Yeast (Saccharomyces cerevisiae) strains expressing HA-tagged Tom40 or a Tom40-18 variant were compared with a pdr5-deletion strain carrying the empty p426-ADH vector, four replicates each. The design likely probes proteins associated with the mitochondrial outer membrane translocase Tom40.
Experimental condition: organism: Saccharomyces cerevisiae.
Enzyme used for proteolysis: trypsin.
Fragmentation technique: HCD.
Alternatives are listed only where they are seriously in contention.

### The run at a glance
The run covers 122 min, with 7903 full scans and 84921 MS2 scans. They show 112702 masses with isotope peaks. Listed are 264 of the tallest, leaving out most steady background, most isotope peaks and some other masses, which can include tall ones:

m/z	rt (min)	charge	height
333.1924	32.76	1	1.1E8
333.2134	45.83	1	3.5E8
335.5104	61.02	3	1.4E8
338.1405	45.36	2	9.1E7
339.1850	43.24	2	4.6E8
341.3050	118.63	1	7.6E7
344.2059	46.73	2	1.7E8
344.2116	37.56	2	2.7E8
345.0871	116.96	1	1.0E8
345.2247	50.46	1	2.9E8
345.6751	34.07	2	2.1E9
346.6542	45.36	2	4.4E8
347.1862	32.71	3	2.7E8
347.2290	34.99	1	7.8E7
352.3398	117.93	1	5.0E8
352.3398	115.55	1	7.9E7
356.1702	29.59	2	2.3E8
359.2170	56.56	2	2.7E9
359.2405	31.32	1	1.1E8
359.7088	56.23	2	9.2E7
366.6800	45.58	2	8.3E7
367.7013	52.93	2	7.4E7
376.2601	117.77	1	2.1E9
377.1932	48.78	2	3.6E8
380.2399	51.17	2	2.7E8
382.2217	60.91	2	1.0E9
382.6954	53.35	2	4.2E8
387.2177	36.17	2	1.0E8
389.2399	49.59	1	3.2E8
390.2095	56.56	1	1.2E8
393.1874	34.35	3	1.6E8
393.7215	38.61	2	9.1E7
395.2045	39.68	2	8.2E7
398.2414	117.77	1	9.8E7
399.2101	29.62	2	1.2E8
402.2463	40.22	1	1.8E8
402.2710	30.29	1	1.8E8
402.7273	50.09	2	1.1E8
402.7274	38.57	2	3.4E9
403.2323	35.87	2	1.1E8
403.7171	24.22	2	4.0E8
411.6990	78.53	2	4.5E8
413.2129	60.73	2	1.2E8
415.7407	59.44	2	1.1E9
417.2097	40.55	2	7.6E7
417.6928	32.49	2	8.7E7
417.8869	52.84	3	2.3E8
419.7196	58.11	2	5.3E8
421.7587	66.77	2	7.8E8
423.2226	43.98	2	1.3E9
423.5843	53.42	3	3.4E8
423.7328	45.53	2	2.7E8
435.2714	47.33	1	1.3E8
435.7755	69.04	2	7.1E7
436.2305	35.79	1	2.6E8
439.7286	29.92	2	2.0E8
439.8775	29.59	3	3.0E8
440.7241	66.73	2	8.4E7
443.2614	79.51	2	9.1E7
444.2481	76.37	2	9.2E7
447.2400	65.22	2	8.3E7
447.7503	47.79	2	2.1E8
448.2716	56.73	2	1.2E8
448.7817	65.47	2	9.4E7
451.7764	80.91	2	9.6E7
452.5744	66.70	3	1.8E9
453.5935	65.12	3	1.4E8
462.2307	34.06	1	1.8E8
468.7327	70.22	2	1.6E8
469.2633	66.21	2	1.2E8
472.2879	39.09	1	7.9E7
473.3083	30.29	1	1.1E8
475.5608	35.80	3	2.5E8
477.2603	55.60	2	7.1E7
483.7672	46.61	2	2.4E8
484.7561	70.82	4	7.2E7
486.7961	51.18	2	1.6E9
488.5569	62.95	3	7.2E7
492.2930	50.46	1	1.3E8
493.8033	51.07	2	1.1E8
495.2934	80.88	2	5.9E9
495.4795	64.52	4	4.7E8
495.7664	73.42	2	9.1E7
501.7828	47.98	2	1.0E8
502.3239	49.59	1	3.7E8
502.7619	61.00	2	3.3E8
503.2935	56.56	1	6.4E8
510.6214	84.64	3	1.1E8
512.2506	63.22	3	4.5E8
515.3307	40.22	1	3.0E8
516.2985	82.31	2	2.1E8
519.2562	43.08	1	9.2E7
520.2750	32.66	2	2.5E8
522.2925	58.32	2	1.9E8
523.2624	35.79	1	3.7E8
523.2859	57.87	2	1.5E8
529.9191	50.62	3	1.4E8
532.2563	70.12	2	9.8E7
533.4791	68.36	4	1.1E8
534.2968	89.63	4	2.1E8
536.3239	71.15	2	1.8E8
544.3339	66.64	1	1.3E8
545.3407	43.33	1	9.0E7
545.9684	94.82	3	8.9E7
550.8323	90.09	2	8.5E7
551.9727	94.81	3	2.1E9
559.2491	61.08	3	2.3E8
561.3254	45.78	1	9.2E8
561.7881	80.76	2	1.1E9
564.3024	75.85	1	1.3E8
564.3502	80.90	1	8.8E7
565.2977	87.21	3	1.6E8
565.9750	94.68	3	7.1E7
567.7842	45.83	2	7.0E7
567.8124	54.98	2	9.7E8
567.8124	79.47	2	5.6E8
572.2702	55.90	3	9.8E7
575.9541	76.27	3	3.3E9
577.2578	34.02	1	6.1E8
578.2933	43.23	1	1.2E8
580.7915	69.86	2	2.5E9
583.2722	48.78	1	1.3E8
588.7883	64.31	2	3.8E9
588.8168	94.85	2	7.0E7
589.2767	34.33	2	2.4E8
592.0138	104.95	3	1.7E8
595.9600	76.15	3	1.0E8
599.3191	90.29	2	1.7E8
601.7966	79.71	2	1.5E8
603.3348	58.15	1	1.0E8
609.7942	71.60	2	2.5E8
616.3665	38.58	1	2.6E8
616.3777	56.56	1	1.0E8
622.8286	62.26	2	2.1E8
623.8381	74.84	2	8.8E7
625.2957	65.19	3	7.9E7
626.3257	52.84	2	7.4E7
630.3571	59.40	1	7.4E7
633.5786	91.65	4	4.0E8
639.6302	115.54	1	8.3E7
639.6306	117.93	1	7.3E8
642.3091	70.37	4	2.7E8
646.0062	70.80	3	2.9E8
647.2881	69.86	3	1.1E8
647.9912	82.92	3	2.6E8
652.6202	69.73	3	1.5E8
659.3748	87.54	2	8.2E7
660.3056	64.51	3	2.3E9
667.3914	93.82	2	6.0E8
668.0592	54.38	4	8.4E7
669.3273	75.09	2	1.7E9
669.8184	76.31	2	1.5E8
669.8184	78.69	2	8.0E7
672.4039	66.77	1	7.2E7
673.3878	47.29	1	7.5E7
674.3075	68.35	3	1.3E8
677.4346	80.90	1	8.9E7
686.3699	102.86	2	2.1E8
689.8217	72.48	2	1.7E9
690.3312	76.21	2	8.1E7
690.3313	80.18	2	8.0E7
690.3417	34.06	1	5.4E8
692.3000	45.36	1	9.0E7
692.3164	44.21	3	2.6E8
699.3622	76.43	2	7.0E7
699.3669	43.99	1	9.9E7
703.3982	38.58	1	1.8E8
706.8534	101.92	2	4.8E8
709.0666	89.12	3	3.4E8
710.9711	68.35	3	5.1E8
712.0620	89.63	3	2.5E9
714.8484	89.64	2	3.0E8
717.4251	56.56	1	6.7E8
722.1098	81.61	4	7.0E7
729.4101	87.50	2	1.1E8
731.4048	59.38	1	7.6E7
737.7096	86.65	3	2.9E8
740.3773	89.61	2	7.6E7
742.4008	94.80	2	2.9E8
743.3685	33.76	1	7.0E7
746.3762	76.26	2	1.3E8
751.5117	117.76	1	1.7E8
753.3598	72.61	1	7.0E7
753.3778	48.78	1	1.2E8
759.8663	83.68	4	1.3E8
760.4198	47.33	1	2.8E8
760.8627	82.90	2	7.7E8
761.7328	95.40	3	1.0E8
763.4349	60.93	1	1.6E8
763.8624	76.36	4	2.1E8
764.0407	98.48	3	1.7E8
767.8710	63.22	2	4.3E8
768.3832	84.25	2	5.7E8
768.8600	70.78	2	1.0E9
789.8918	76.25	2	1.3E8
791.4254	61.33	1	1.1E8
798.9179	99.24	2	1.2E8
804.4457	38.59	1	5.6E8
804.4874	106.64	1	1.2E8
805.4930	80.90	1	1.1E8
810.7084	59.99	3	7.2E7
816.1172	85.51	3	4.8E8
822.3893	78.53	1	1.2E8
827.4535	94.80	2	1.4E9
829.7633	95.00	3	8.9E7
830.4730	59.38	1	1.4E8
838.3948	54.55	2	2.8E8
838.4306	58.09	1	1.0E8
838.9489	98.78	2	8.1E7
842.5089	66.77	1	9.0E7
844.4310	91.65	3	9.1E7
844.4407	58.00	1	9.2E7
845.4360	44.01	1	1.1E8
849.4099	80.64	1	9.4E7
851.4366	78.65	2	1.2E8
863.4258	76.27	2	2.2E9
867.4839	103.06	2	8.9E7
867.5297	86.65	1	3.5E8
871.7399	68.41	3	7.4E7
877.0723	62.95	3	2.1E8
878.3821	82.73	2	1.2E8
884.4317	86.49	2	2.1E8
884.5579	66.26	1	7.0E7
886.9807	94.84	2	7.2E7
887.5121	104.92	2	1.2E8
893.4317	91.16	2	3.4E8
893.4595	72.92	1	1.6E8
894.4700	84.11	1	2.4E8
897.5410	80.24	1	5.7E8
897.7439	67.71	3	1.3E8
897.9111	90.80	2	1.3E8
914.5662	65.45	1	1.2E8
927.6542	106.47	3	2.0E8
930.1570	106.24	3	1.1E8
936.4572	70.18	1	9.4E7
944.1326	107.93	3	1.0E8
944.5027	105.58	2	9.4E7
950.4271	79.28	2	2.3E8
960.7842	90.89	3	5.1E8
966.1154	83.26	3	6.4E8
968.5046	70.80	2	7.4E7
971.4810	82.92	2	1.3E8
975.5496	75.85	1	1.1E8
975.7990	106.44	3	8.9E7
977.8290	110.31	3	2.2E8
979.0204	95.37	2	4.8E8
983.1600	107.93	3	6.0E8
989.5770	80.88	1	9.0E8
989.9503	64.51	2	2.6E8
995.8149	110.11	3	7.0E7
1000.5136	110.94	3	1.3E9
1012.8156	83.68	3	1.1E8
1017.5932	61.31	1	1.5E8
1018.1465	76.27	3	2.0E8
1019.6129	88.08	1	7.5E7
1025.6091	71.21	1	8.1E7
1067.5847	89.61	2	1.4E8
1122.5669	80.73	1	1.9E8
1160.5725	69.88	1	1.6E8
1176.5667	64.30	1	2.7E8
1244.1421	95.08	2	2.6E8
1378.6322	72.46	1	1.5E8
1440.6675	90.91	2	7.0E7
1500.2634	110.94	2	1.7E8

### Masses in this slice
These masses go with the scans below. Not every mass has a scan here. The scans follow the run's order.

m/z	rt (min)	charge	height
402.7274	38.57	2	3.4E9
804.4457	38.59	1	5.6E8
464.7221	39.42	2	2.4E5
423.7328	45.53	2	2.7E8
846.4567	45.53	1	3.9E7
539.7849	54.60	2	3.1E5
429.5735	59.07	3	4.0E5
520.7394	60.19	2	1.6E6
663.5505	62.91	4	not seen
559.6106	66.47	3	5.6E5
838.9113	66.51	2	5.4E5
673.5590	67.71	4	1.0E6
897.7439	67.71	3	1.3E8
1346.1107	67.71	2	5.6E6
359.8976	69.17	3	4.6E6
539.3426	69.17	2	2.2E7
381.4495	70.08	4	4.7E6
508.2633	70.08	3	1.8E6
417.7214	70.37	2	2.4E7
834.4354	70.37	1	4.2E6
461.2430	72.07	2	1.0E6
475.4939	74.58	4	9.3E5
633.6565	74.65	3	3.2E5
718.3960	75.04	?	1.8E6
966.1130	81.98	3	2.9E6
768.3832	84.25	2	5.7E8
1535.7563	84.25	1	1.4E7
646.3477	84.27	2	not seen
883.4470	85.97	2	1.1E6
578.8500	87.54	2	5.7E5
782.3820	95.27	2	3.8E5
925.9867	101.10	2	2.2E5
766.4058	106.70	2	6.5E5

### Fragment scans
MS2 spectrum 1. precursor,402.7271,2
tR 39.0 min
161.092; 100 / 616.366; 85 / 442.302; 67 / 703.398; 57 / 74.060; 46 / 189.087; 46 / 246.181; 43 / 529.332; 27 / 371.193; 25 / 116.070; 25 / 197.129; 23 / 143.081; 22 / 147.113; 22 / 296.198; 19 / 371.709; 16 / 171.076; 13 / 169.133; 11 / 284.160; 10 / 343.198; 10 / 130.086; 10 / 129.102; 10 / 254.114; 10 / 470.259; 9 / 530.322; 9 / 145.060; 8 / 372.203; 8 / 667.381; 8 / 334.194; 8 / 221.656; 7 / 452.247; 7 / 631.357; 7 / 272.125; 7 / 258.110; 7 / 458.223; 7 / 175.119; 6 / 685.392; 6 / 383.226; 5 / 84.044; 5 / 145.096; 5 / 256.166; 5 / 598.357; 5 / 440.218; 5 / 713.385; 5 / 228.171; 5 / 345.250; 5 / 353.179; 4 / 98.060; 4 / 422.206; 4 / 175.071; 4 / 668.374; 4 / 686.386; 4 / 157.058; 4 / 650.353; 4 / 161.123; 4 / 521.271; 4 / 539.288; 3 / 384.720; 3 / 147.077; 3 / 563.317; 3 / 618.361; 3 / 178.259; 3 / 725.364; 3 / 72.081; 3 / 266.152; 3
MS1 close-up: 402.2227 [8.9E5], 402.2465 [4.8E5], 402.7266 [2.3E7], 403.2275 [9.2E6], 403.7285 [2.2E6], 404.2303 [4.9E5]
Suggested sequence: TSSSPVVK
P(correct): 99%
Fragment assignments:
72.081: imm(V)
74.060: a1
129.102: y1-H2O
130.086: y1-NH3
147.077: internal SS-CO
147.113: y1
161.092: a2
169.133: internal PV-CO
171.076: b2-H2O
175.071: internal SS
189.087: b2
197.129: internal PV
221.656: y4^2+
228.171: y2-H2O
246.181: y2
254.114: internal SSP-H2O
256.166: y5-H2O^2+
258.110: b3-H2O
266.152: internal SPV-H2O
272.125: internal SSP
284.160: internal SPV
296.198: internal PVV
343.198: y7-H2O^2+
345.250: y3
371.193: internal SSPV
383.226: internal SPVV
442.302: y4
529.332: y5
598.357: y6-H2O
616.366: y6
685.392: y7-H2O
703.398: y7

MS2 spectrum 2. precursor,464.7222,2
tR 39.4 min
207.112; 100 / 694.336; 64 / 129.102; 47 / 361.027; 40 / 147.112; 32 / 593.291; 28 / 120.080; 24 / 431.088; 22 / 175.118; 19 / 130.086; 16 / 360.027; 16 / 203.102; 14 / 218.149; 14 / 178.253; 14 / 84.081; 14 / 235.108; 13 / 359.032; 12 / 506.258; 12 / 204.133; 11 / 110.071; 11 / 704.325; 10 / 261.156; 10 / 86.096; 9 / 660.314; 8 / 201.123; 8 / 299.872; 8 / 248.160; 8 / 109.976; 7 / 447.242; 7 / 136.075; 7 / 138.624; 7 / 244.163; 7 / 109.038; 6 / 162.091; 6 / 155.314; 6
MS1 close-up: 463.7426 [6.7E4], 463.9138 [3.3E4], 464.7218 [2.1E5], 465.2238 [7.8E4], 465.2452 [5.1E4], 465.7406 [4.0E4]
Suggested sequence: SFTSSSNAK
P(correct): 99%
Fragment assignments:
84.081: imm(K-NH3)
120.080: imm(F)
129.102: y1-H2O
130.086: y1-NH3
147.112: y1
201.123: y2-NH3
207.112: a2
218.149: y2
235.108: b2
506.258: y5
593.291: y6
694.336: y7

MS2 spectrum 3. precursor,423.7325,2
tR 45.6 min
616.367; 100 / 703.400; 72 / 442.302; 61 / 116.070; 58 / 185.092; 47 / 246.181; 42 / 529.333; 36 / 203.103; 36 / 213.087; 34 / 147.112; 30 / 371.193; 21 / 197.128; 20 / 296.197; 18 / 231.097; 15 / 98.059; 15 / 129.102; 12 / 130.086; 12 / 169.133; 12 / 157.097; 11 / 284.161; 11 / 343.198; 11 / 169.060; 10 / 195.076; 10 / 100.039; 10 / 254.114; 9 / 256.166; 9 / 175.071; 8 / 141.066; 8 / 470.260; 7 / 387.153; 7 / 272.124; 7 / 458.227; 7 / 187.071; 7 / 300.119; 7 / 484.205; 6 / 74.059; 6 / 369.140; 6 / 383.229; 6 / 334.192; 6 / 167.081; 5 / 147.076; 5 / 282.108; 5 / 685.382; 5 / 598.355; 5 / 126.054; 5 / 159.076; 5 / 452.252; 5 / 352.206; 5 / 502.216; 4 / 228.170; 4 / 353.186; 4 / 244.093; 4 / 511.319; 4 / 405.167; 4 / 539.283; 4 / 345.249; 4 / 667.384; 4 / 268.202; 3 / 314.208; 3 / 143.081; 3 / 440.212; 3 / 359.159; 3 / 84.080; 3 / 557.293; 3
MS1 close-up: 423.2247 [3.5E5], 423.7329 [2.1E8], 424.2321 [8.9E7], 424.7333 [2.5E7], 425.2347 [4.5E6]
Relative to scan 1, the neutral mass is about 42.01 Da heavier. Shared peaks include that scan's y1, y2, y3, y4, y5, y6 and y7. Shifted by that mass: scan 1's b2 to 231.097.
Suggested sequence: (ac)-TSSSPVVK
P(correct): 85%
Other candidates: other 15%
Fragment assignments:
74.059: imm(T)
84.080: imm(K-NH3)
116.070: a1
129.102: y1-H2O
130.086: y1-NH3
147.076: internal SS-CO
147.112: y1
157.097: internal SP-CO
167.081: internal SP-H2O
169.133: internal PV-CO
175.071: internal SS
185.092: internal SP
197.128: internal PV
203.103: a2
213.087: b2-H2O
228.170: y2-H2O
231.097: b2
246.181: y2
254.114: internal SSP-H2O
256.166: y5-H2O^2+
272.124: internal SSP
284.161: internal SPV
296.197: internal PVV
300.119: b3-H2O
343.198: y7-H2O^2+
345.249: y3
352.206: y7^2+
359.159: internal SSSP
371.193: internal SSPV
383.229: internal SPVV
387.153: b4-H2O
405.167: b4
442.302: y4
484.205: b5-H2O
502.216: b5
511.319: y5-H2O
529.333: y5
598.355: y6-H2O
616.367: y6
685.382: y7-H2O
703.400: y7

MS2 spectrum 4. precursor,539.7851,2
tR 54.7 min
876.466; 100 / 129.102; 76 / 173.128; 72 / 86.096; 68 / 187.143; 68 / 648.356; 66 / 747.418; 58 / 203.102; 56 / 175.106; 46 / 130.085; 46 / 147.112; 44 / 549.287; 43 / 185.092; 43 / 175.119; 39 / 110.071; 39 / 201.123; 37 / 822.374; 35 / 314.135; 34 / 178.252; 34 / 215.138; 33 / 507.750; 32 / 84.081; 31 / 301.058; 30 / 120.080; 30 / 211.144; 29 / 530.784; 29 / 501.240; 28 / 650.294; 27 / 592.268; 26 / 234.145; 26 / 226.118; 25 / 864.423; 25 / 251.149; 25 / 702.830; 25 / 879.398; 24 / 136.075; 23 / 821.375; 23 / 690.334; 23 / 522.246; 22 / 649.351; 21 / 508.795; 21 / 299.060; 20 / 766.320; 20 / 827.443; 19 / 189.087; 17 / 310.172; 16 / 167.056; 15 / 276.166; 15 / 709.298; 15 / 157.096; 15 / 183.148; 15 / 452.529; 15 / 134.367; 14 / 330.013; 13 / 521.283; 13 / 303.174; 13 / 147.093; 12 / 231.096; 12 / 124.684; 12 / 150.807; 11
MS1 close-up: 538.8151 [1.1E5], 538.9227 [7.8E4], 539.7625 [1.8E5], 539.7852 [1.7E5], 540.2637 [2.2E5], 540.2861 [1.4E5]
Suggested sequence: TTEVVSEVSK
P(correct): 99%
Fragment assignments:
84.081: imm(K-NH3)
129.102: y1-H2O
130.085: y1-NH3
147.112: y1
175.106: a2
185.092: b2-H2O
203.102: b2
234.145: y2
314.135: b3-H2O
530.784: precursor-H2O^2+
549.287: y5
648.356: y6
747.418: y7
876.466: y8

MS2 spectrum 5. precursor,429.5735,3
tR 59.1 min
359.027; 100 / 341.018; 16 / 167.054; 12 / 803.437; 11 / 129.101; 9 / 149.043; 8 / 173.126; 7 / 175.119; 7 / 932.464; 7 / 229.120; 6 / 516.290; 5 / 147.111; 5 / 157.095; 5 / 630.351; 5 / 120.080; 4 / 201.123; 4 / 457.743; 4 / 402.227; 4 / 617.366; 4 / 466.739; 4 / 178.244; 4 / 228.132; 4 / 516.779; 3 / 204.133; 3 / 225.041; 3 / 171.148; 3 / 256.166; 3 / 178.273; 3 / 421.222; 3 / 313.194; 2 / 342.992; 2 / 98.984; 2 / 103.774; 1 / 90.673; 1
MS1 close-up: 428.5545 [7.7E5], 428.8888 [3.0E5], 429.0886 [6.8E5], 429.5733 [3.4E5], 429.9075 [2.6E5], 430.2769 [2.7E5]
Suggested sequence: VGVVEGELNSKR
P(correct): 99%
Fragment assignments:
129.101: a2
157.095: b2
175.119: y1
256.166: b3
402.227: y7^2+
457.743: y8-H2O^2+
466.739: y8^2+
617.366: y5
803.437: y7
932.464: y8

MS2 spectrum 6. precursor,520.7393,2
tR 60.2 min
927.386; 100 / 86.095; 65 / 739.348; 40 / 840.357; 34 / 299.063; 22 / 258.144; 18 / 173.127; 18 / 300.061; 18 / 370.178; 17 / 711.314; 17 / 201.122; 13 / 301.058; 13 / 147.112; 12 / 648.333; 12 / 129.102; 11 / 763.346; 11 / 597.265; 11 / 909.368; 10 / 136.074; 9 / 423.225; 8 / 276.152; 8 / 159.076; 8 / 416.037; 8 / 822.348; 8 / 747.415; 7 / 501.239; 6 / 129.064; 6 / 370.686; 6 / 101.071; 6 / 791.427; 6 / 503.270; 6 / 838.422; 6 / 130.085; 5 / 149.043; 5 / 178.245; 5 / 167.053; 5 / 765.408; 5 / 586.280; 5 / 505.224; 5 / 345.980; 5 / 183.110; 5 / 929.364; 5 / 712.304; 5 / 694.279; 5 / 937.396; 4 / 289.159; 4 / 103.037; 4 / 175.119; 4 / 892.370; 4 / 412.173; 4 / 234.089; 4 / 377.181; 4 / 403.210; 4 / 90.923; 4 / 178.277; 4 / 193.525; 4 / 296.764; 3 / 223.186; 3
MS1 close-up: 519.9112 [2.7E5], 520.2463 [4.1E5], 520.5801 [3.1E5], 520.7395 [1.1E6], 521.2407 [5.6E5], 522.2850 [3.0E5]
Suggested sequence: ISENC[+71.0371]FEK
P(correct): 90%
Fragment assignments:
86.095: imm(L/I)
129.102: y1-H2O
130.085: y1-NH3
147.112: y1
173.127: a2
183.110: b2-H2O
201.122: b2
258.144: y2-H2O
276.152: y2
412.173: y6-NH3^2+
423.225: y3
597.265: y4
694.279: y5-NH3
711.314: y5
822.348: y6-H2O
840.357: y6
909.368: y7-H2O
927.386: y7

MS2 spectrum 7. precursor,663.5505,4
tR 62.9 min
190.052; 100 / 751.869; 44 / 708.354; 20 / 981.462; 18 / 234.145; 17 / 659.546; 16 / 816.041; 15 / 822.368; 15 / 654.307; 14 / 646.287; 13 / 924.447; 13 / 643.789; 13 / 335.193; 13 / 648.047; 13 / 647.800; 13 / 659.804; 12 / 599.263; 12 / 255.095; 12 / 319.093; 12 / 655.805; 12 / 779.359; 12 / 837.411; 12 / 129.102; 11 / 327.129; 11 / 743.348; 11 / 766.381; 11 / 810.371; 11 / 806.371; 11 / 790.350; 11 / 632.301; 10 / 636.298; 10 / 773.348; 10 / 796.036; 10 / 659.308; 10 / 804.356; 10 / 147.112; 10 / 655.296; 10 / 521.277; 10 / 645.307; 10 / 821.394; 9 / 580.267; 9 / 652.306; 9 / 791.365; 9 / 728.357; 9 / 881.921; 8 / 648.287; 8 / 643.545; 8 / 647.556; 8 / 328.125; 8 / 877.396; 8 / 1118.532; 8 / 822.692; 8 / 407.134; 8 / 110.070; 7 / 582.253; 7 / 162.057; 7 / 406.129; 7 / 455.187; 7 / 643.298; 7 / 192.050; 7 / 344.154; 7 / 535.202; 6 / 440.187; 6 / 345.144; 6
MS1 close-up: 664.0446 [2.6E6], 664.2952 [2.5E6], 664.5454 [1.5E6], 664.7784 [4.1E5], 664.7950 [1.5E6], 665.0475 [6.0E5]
Suggested sequence: M[+15.9949]ESQQLSN[+0.9840]YPHISHGSAC[+71.0371]ASVTSK picked at isotope +1
P(correct): 55%
Other candidates: M[+15.9949]ESQ[+0.9840]QLSNYPHISHGSAC[+71.0371]ASVTSK picked at isotope +1 15%; M[+15.9949]ESQQ[+0.9840]LSNYPHISHGSAC[+71.0371]ASVTSK picked at isotope +1 15%; other 15%
Fragment assignments, taking the likeliest candidate:
110.070: imm(H)
129.102: y1-H2O
147.112: y1
234.145: y2
335.193: y3
728.357: y14^2+
766.381: y7
806.371: b22^3+
837.411: y8
924.447: y9
981.462: y10
1118.532: y11

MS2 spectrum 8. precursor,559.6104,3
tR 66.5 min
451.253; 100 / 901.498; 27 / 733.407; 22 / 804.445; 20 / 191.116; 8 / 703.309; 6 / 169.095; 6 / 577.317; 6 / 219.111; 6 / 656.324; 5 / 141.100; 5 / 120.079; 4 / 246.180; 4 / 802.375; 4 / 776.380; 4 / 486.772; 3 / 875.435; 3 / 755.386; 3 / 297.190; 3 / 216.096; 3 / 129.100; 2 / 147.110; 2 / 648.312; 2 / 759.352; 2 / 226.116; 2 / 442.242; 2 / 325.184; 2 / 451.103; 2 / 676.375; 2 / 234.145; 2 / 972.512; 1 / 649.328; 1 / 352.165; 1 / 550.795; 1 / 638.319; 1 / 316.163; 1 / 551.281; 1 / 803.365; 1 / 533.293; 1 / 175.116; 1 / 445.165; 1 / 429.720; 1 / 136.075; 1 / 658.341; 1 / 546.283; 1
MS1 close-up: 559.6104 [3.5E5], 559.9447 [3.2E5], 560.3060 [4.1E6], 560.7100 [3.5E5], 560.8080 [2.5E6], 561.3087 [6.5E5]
Suggested sequence: KMEAQDVVQDDALSK
P(correct): 90%
Fragment assignments:
147.110: y1
234.145: y2
429.720: y8-NH3^2+
533.293: y5
648.312: y6
703.309: b6
759.352: y7-NH3
776.380: y7
802.375: b7
875.435: y8

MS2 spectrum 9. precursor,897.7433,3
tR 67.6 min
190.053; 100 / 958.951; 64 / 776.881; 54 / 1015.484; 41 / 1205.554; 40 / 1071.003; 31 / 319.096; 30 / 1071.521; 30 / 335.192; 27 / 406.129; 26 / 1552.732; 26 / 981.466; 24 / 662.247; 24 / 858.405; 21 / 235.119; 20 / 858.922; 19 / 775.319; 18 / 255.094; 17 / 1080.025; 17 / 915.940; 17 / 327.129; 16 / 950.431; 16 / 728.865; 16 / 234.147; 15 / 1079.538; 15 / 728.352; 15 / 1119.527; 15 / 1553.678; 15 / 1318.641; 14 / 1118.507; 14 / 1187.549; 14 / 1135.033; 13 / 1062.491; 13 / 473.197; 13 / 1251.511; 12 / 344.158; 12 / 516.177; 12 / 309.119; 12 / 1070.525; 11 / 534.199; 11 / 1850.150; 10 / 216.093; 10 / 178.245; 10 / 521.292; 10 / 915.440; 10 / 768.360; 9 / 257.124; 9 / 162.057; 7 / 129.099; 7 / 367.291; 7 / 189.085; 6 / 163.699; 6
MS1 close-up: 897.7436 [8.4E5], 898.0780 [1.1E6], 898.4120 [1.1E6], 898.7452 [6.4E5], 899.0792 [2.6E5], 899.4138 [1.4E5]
Suggested sequence: [+42.0106]-M[+15.9949]ESQQLSNYPHISHGSAC[+71.0371]ASVTSK
P(correct): 90%
Fragment assignments:
162.057: a1
189.085: internal TS
190.053: b1
234.147: y2
235.119: internal PH
257.124: internal QQ
319.096: b2
335.192: y3
344.158: internal SQQ
406.129: b3
473.197: internal ESQQ
516.177: b4-H2O
521.292: y5
662.247: b5
728.352: y14^2+
768.360: y15-NH3^2+
775.319: b6
776.881: y15^2+
858.405: y16^2+
915.440: y17^2+
915.940: y17^2+ isotope
950.431: y18-NH3^2+
958.951: y18^2+
981.466: y10
1015.484: y19^2+
1070.525: y20-H2O^2+
1071.003: y20-NH3^2+
1079.538: y20^2+
1118.507: y11
1135.033: y21-NH3^2+
1187.549: y12-H2O
1205.554: y12
1318.641: y13
1552.732: y15

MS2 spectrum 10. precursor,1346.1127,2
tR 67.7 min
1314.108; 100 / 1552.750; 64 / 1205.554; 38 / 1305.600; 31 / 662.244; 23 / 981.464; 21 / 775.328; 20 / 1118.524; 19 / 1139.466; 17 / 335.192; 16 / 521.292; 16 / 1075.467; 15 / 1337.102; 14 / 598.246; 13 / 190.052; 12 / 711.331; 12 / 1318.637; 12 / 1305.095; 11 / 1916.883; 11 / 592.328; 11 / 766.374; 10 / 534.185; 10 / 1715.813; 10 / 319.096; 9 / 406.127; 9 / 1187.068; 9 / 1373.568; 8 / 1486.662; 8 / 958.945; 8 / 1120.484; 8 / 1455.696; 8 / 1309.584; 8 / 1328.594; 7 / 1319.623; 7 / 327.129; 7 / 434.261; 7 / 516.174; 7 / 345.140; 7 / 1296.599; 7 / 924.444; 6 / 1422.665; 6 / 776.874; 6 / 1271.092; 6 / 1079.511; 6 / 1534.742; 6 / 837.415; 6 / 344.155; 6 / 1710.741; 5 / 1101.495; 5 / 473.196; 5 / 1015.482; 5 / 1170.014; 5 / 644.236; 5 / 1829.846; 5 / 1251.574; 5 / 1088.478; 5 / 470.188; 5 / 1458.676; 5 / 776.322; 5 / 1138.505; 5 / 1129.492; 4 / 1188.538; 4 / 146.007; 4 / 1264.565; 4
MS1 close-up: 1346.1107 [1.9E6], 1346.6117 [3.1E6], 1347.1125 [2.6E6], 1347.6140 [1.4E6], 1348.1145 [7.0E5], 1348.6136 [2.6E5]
The same neutral mass as scan 9, in a different charge state and at about the same time. Recurring here: that scan's y10, y11, y12, y13, y15, y15^2+, y18^2+ and y19^2+.
Suggested sequence: [+42.0106]-M[+15.9949]ESQQLSNYPHISHGSAC[+71.0371]ASVTSK
P(correct): 90%
Fragment assignments:
190.052: b1
319.096: b2
327.129: internal ESQ-H2O
335.192: y3
344.155: internal SQQ
345.140: internal ESQ
406.127: b3
434.261: y4
470.188: b4-CH4SO
473.196: internal ESQQ
516.174: b4-H2O
521.292: y5
534.185: b4
592.328: y6
598.246: b5-CH4SO
644.236: b5-H2O
662.244: b5
711.331: b6-CH4SO
766.374: y7
775.328: b6
776.874: y15^2+
837.415: y8
924.444: y9
958.945: y18^2+
981.464: y10
1015.482: y19^2+
1075.467: b9-CH4SO
1079.511: y20^2+
1101.495: y11-NH3
1118.524: y11
1120.484: b20-H2O^2+
1129.492: b20^2+
1139.466: b9
1170.014: b21-H2O^2+
1187.068: y22^2+
1188.538: y12-NH3
1205.554: y12
1251.574: y23^2+
1309.584: b11-CH4SO
1314.108: precursor-CH4SO^2+
1318.637: y13
1337.102: precursor-H2O^2+
1373.568: b11
1422.665: b12-CH4SO
1455.696: y14
1486.662: b12
1534.742: y15-H2O
1552.750: y15
1710.741: b14
1715.813: y16
1829.846: y17
1916.883: y18

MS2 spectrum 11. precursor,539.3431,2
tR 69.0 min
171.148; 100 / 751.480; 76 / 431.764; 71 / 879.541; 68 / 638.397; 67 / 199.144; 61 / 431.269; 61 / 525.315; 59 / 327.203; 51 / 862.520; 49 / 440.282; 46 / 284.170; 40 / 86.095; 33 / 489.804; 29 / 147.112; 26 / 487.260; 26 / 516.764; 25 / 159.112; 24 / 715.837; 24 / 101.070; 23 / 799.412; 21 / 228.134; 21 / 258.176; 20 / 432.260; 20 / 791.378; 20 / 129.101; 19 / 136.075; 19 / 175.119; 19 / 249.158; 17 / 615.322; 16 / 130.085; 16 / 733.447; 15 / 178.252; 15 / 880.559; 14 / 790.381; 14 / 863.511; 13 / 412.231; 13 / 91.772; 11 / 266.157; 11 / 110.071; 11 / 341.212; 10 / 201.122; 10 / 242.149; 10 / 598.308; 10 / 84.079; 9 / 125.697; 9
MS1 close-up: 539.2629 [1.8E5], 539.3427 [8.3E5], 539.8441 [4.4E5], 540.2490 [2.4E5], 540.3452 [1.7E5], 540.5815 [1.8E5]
Suggested sequence: VVQLILQHK
P(correct): 99%
Fragment assignments:
84.079: imm(K-NH3)
86.095: imm(L/I)
101.070: imm(Q)
110.071: imm(H)
129.101: y1-H2O
130.085: y1-NH3
147.112: y1
171.148: a2
199.144: b2
228.134: internal VQ
242.149: internal QL
284.170: y2
327.203: b3
412.231: y3
431.764: y7-NH3^2+
440.282: b4
489.804: y8^2+
525.315: y4
638.397: y5
751.480: y6
862.520: y7-NH3
879.541: y7

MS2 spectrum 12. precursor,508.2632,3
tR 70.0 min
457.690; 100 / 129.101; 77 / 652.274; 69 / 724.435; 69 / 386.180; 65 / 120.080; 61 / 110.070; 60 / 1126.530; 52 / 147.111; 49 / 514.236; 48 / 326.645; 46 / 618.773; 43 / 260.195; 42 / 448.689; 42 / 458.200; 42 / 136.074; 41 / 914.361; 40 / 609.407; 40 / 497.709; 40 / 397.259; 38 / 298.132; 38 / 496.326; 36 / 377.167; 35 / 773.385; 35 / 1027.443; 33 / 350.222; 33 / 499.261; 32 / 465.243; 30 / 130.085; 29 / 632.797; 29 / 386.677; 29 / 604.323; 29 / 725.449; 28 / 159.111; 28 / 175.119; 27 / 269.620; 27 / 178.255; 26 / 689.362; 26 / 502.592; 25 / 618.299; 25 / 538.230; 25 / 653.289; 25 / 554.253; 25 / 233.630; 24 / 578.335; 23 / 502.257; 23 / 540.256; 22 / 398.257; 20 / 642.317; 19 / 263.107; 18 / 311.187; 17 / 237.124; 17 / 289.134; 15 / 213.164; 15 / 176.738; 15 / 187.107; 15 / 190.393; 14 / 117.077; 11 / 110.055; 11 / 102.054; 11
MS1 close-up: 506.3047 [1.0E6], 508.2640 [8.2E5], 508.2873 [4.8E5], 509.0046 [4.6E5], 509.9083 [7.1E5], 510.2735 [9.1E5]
Suggested sequence: ERHDGGFDLVHIK
P(correct): 99%
Fragment assignments:
102.054: a1
110.070: imm(H)
120.080: imm(F)
129.101: y1-H2O
130.085: y1-NH3
147.111: y1
260.195: y2
269.620: b4^2+
298.132: b5^2+
326.645: b6^2+
397.259: y3
448.689: b8-H2O^2+
457.690: b8^2+
465.243: internal DLVH
496.326: y4
502.257: precursor-H2O^3+
502.592: precursor-NH3^3+
514.236: b9^2+
538.230: b4
609.407: y5
652.274: b6
724.435: y6
914.361: b8
1027.443: b9
1126.530: b10

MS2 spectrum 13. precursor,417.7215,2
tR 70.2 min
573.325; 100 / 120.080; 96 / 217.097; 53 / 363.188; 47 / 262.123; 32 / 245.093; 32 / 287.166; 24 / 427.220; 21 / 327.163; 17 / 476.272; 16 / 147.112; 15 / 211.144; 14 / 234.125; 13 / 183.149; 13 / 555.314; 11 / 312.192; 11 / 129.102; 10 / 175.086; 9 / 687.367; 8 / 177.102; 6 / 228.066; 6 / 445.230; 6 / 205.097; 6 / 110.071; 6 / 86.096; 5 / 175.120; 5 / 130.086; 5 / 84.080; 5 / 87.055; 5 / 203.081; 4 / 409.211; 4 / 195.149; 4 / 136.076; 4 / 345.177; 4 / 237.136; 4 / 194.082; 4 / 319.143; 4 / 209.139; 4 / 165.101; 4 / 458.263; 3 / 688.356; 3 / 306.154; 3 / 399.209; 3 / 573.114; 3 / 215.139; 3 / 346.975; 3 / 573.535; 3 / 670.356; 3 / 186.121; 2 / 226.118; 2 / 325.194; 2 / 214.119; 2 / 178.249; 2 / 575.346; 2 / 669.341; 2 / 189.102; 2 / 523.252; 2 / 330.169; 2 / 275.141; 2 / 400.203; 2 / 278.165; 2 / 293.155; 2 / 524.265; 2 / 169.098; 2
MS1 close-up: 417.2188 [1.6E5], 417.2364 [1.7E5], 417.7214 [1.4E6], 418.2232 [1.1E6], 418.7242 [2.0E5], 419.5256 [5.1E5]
Suggested sequence: FNPLTDK
P(correct): 90%
Fragment assignments:
84.080: imm(K-NH3)
86.096: imm(L/I)
87.055: imm(N)
120.080: imm(F)
129.102: y1-H2O
130.086: y1-NH3
147.112: y1
183.149: internal PL-CO
211.144: internal PL
215.139: internal LT
234.125: a2
245.093: b2-NH3
278.165: y5-H2O^2+
287.166: y5^2+
312.192: internal PLT
330.169: internal LTD
345.177: y3-H2O
363.188: y3
409.211: precursor-NH3^2+
427.220: internal PLTD
458.263: y4-H2O
476.272: y4
555.314: y5-H2O
573.325: y5
687.367: y6

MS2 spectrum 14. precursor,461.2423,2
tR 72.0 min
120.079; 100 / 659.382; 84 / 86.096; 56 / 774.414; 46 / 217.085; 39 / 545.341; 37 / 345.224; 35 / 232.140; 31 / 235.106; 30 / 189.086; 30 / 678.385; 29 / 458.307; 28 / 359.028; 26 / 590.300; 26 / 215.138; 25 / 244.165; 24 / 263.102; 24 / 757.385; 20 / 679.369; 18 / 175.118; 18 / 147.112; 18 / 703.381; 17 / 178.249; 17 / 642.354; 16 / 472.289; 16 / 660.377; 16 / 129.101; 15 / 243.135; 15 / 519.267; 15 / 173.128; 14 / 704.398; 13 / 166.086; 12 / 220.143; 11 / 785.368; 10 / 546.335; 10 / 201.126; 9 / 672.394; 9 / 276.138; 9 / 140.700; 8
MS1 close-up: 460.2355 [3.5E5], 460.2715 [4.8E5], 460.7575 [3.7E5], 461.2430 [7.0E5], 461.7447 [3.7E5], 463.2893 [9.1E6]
Suggested sequence: FDNSLIGR
P(correct): 99%
Fragment assignments:
86.096: imm(L/I)
120.079: imm(F)
175.118: y1
232.140: y2
235.106: a2
263.102: b2
345.224: y3
458.307: y4
545.341: y5
642.354: y6-NH3
659.382: y6
757.385: y7-NH3
774.414: y7

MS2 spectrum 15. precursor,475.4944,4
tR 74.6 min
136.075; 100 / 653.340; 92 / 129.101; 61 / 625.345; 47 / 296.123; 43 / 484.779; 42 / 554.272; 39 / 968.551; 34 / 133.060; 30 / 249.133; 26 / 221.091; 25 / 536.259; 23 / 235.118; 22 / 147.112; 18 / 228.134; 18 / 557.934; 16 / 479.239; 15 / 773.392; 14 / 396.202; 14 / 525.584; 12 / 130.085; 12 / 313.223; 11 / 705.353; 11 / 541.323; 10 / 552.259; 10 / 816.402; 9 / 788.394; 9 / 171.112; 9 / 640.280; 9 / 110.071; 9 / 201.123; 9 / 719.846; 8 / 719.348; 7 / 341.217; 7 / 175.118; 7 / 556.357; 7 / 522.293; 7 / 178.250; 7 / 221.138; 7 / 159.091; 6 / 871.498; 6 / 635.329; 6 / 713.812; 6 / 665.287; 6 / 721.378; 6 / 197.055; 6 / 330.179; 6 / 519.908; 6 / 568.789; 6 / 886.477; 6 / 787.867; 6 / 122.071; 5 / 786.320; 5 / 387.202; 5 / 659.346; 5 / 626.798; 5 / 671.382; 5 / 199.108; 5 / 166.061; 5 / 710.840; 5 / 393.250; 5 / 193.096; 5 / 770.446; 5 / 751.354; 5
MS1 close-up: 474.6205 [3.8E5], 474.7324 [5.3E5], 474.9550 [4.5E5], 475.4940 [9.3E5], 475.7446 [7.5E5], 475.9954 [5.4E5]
Suggested sequence: VKPHWDSYINHEFVK
P(correct): 99%
Fragment assignments:
110.071: imm(H)
129.101: y1-H2O
130.085: y1-NH3
136.075: imm(Y)
147.112: y1
159.091: imm(W)
330.179: y5^2+
387.202: y6^2+
393.250: y3
522.293: y4
525.584: y12^3+
557.934: y13^3+
568.789: y9^2+
659.346: y5
719.348: y11^2+
719.846: y11^2+ isotope
773.392: y6
786.320: internal PHWDSY
787.867: y12^2+
886.477: y7

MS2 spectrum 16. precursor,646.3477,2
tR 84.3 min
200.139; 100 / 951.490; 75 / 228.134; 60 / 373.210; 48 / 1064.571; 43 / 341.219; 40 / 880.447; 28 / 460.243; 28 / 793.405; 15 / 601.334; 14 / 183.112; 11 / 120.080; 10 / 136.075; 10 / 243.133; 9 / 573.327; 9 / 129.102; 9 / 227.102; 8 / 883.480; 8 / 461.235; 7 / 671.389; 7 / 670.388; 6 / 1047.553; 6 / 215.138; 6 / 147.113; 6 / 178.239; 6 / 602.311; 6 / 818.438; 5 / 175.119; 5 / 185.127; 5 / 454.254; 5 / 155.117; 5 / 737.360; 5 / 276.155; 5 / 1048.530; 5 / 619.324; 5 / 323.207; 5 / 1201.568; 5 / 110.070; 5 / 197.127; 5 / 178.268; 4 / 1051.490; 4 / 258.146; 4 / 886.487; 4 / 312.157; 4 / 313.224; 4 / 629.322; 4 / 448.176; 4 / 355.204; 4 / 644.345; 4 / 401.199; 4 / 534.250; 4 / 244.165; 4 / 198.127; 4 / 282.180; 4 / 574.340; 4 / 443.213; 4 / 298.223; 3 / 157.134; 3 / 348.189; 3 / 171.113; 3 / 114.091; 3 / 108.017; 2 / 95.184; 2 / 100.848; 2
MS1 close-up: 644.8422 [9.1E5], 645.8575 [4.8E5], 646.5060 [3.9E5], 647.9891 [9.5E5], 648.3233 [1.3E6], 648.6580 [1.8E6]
Suggested sequence: NLIASGYLSPEK
P(correct): 99%
Fragment assignments:
129.102: y1-H2O
136.075: imm(Y)
147.113: y1
200.139: a2
227.102: internal PE
228.134: b2
258.146: y2-H2O
276.155: y2
313.224: a3
323.207: b3-H2O
341.219: b3
355.204: y3-H2O
373.210: y3
443.213: y4-NH3
460.243: y4
573.327: y5
793.405: y7
880.447: y8
951.490: y9
1047.553: y10-NH3
1064.571: y10

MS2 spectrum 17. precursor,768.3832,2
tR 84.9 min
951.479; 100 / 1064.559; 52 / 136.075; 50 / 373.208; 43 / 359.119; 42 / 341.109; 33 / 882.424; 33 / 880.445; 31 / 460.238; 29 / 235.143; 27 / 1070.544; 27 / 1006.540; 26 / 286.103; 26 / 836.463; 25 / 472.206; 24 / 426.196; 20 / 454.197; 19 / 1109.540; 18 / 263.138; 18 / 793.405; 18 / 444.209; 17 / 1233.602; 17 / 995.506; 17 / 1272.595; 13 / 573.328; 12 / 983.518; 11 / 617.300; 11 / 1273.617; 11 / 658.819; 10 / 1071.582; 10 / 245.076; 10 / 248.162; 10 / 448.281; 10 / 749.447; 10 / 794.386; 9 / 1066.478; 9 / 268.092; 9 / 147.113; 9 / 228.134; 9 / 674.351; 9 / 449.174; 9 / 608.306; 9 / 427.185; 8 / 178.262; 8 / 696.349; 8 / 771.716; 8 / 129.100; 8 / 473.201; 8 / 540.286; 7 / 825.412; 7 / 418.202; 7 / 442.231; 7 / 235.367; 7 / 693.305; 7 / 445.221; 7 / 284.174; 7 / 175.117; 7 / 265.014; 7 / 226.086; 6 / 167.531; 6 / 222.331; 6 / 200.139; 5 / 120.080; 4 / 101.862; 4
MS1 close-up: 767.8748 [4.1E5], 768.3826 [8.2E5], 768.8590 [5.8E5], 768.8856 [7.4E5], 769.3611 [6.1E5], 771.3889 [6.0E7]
Relative to scan 16, the neutral mass is about 244.07 Da heavier. Shared peaks include that scan's y1, y3, y4, y5, y7, y8, y9 and y10. Shifted by that mass: scan 16's b2 to 472.206 (b4 here).
Suggested sequence: EDNLIASGYLSPEK
P(correct): 99%
Fragment assignments:
136.075: imm(Y)
147.113: y1
200.139: internal NL-CO
228.134: internal NL
245.076: b2
341.109: b3-H2O
359.119: b3
373.208: y3
442.231: y4-H2O
444.209: a4
454.197: b4-H2O
460.238: y4
472.206: b4
573.328: y5
793.405: y7
880.445: y8
951.479: y9
1064.559: y10

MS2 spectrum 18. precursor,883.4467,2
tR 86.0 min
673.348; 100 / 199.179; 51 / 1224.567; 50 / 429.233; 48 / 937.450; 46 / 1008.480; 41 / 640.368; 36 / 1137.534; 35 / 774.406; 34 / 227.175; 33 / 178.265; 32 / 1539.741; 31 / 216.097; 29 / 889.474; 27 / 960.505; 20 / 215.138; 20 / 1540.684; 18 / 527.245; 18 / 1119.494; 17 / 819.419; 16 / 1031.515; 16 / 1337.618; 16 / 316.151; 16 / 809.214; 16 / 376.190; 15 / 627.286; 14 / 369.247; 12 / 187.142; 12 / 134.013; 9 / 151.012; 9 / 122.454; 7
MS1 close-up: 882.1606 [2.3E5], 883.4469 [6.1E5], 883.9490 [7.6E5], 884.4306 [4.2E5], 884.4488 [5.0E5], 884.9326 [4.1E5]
Suggested sequence: ILSDLSEAYTPSLNDK
P(correct): 99%
Fragment assignments:
199.179: a2
227.175: b2
316.151: internal LSD
376.190: y3
429.233: b4
527.245: internal PSLND
673.348: y6
774.406: y7
937.450: y8
1008.480: y9
1137.534: y10
1224.567: y11
1539.741: y14

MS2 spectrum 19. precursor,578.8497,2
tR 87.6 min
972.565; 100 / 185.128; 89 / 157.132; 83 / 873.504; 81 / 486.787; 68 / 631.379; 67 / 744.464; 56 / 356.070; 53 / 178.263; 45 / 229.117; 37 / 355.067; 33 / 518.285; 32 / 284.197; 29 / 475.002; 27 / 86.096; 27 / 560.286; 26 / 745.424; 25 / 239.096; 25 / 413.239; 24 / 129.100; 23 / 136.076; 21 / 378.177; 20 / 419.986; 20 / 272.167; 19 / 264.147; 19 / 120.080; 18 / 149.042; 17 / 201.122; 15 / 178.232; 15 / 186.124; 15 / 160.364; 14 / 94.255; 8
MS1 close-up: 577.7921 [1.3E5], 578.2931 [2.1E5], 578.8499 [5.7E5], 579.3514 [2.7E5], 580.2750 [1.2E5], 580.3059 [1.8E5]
Suggested sequence: AIVEIIDQKK
P(correct): 99%
Fragment assignments:
86.096: imm(L/I)
129.100: y1-H2O
157.132: a2
185.128: b2
201.122: internal VE-CO
229.117: internal VE
284.197: b3
413.239: b4
486.787: y8^2+
518.285: y4
631.379: y5
744.464: y6
873.504: y7
972.565: y8

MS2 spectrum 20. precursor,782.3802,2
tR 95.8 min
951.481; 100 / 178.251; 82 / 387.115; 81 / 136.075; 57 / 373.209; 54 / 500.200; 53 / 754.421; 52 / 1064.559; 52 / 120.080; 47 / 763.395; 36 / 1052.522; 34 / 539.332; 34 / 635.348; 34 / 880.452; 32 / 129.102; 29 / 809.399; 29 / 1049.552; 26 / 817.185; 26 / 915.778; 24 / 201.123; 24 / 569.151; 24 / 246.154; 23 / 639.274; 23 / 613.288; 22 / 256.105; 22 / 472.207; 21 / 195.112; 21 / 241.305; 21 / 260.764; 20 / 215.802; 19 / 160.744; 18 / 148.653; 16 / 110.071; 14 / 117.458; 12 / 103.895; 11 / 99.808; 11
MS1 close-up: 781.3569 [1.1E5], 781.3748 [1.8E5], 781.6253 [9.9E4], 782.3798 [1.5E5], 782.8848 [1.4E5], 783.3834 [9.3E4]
Suggested sequence: (fo)-EDNLIASGYLSPEK
P(correct): 40%
Other candidates: other 60%
Fragment assignments:
129.102: y1-H2O
136.075: imm(Y)
373.209: y3
387.115: b3
472.207: a4
500.200: b4
613.288: b5
880.452: y8
951.481: y9
1064.559: y10

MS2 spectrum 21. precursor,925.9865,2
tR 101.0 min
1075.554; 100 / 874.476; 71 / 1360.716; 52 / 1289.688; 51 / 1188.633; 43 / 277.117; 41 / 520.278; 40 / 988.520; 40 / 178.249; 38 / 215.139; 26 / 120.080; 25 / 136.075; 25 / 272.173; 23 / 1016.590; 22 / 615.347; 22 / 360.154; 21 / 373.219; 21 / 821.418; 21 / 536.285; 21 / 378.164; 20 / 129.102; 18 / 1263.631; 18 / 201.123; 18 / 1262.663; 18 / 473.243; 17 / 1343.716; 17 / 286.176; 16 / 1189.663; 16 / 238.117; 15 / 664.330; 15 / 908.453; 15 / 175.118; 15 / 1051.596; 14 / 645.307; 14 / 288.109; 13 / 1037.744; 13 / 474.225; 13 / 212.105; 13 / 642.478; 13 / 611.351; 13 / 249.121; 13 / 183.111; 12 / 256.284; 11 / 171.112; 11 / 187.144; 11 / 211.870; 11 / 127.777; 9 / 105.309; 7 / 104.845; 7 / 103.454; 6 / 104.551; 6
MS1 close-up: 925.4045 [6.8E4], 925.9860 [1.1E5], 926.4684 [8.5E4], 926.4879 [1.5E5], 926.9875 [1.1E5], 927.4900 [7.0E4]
Suggested sequence: FETLATLSNPLQYTPR
P(correct): 99%
Fragment assignments:
120.080: imm(F)
136.075: imm(Y)
175.118: y1
183.111: internal LS-H2O
187.144: internal TL-CO
201.123: internal LS
215.139: internal TL
249.121: a2
272.173: y2
277.117: b2
286.176: internal TLA
360.154: b3-H2O
373.219: y3
378.164: b3
473.243: b4-H2O
536.285: y4
874.476: y7
988.520: y8
1075.554: y9
1188.633: y10
1289.688: y11
1360.716: y12

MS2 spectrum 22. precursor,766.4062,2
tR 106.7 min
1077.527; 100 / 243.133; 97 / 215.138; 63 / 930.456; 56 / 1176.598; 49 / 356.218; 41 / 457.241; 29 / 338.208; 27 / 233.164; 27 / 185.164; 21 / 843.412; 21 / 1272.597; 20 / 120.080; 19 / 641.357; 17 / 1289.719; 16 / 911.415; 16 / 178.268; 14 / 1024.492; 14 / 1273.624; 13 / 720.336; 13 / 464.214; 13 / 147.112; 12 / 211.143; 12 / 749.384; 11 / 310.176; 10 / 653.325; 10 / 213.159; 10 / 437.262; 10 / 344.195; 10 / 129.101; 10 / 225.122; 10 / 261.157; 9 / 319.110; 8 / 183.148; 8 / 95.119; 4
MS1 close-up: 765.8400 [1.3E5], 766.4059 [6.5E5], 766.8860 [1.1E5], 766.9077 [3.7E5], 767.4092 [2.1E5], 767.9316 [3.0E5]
Suggested sequence: ELLVFSSDALFYK
P(correct): 99%
Fragment assignments:
120.080: imm(F)
129.101: y1-H2O
147.112: y1
185.164: internal LV-CO
213.159: internal LV
215.138: a2
225.122: b2-H2O
233.164: internal LF-CO
243.133: b2
261.157: internal LF
310.176: y2
338.208: b3-H2O
356.218: b3
457.241: y3
641.357: y5
843.412: y7
930.456: y8
1077.527: y9
1176.598: y10

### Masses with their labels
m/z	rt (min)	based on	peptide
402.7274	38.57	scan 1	TSSSPVVK
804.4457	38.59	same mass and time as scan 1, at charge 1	TSSSPVVK
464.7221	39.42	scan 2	SFTSSSNAK
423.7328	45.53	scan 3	(ac)-TSSSPVVK
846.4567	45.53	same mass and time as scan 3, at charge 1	(ac)-TSSSPVVK
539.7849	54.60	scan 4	TTEVVSEVSK
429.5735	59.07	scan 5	VGVVEGELNSKR
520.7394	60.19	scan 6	ISENC[+71.0371]FEK
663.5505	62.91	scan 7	M[+15.9949]ESQQLSN[+0.9840]YPHISHGSAC[+71.0371]ASVTSK picked at isotope +1 (uncertain)
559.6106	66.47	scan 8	KMEAQDVVQDDALSK
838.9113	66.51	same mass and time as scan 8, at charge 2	KMEAQDVVQDDALSK
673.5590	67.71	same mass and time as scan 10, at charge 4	[+42.0106]-M[+15.9949]ESQQLSNYPHISHGSAC[+71.0371]ASVTSK
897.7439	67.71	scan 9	[+42.0106]-M[+15.9949]ESQQLSNYPHISHGSAC[+71.0371]ASVTSK
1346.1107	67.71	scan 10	[+42.0106]-M[+15.9949]ESQQLSNYPHISHGSAC[+71.0371]ASVTSK
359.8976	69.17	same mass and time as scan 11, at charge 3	VVQLILQHK
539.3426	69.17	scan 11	VVQLILQHK
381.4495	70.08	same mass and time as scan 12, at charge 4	ERHDGGFDLVHIK
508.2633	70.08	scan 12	ERHDGGFDLVHIK
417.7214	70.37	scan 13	FNPLTDK
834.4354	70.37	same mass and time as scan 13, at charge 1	FNPLTDK
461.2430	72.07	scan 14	FDNSLIGR
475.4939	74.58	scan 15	VKPHWDSYINHEFVK
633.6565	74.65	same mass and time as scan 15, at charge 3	VKPHWDSYINHEFVK
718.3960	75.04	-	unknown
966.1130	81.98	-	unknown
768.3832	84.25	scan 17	EDNLIASGYLSPEK
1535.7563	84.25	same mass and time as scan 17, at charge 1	EDNLIASGYLSPEK
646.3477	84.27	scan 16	NLIASGYLSPEK
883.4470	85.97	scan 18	ILSDLSEAYTPSLNDK
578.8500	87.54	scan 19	AIVEIIDQKK
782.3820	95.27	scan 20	(fo)-EDNLIASGYLSPEK (only a guess)
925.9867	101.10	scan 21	FETLATLSNPLQYTPR
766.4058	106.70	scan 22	ELLVFSSDALFYK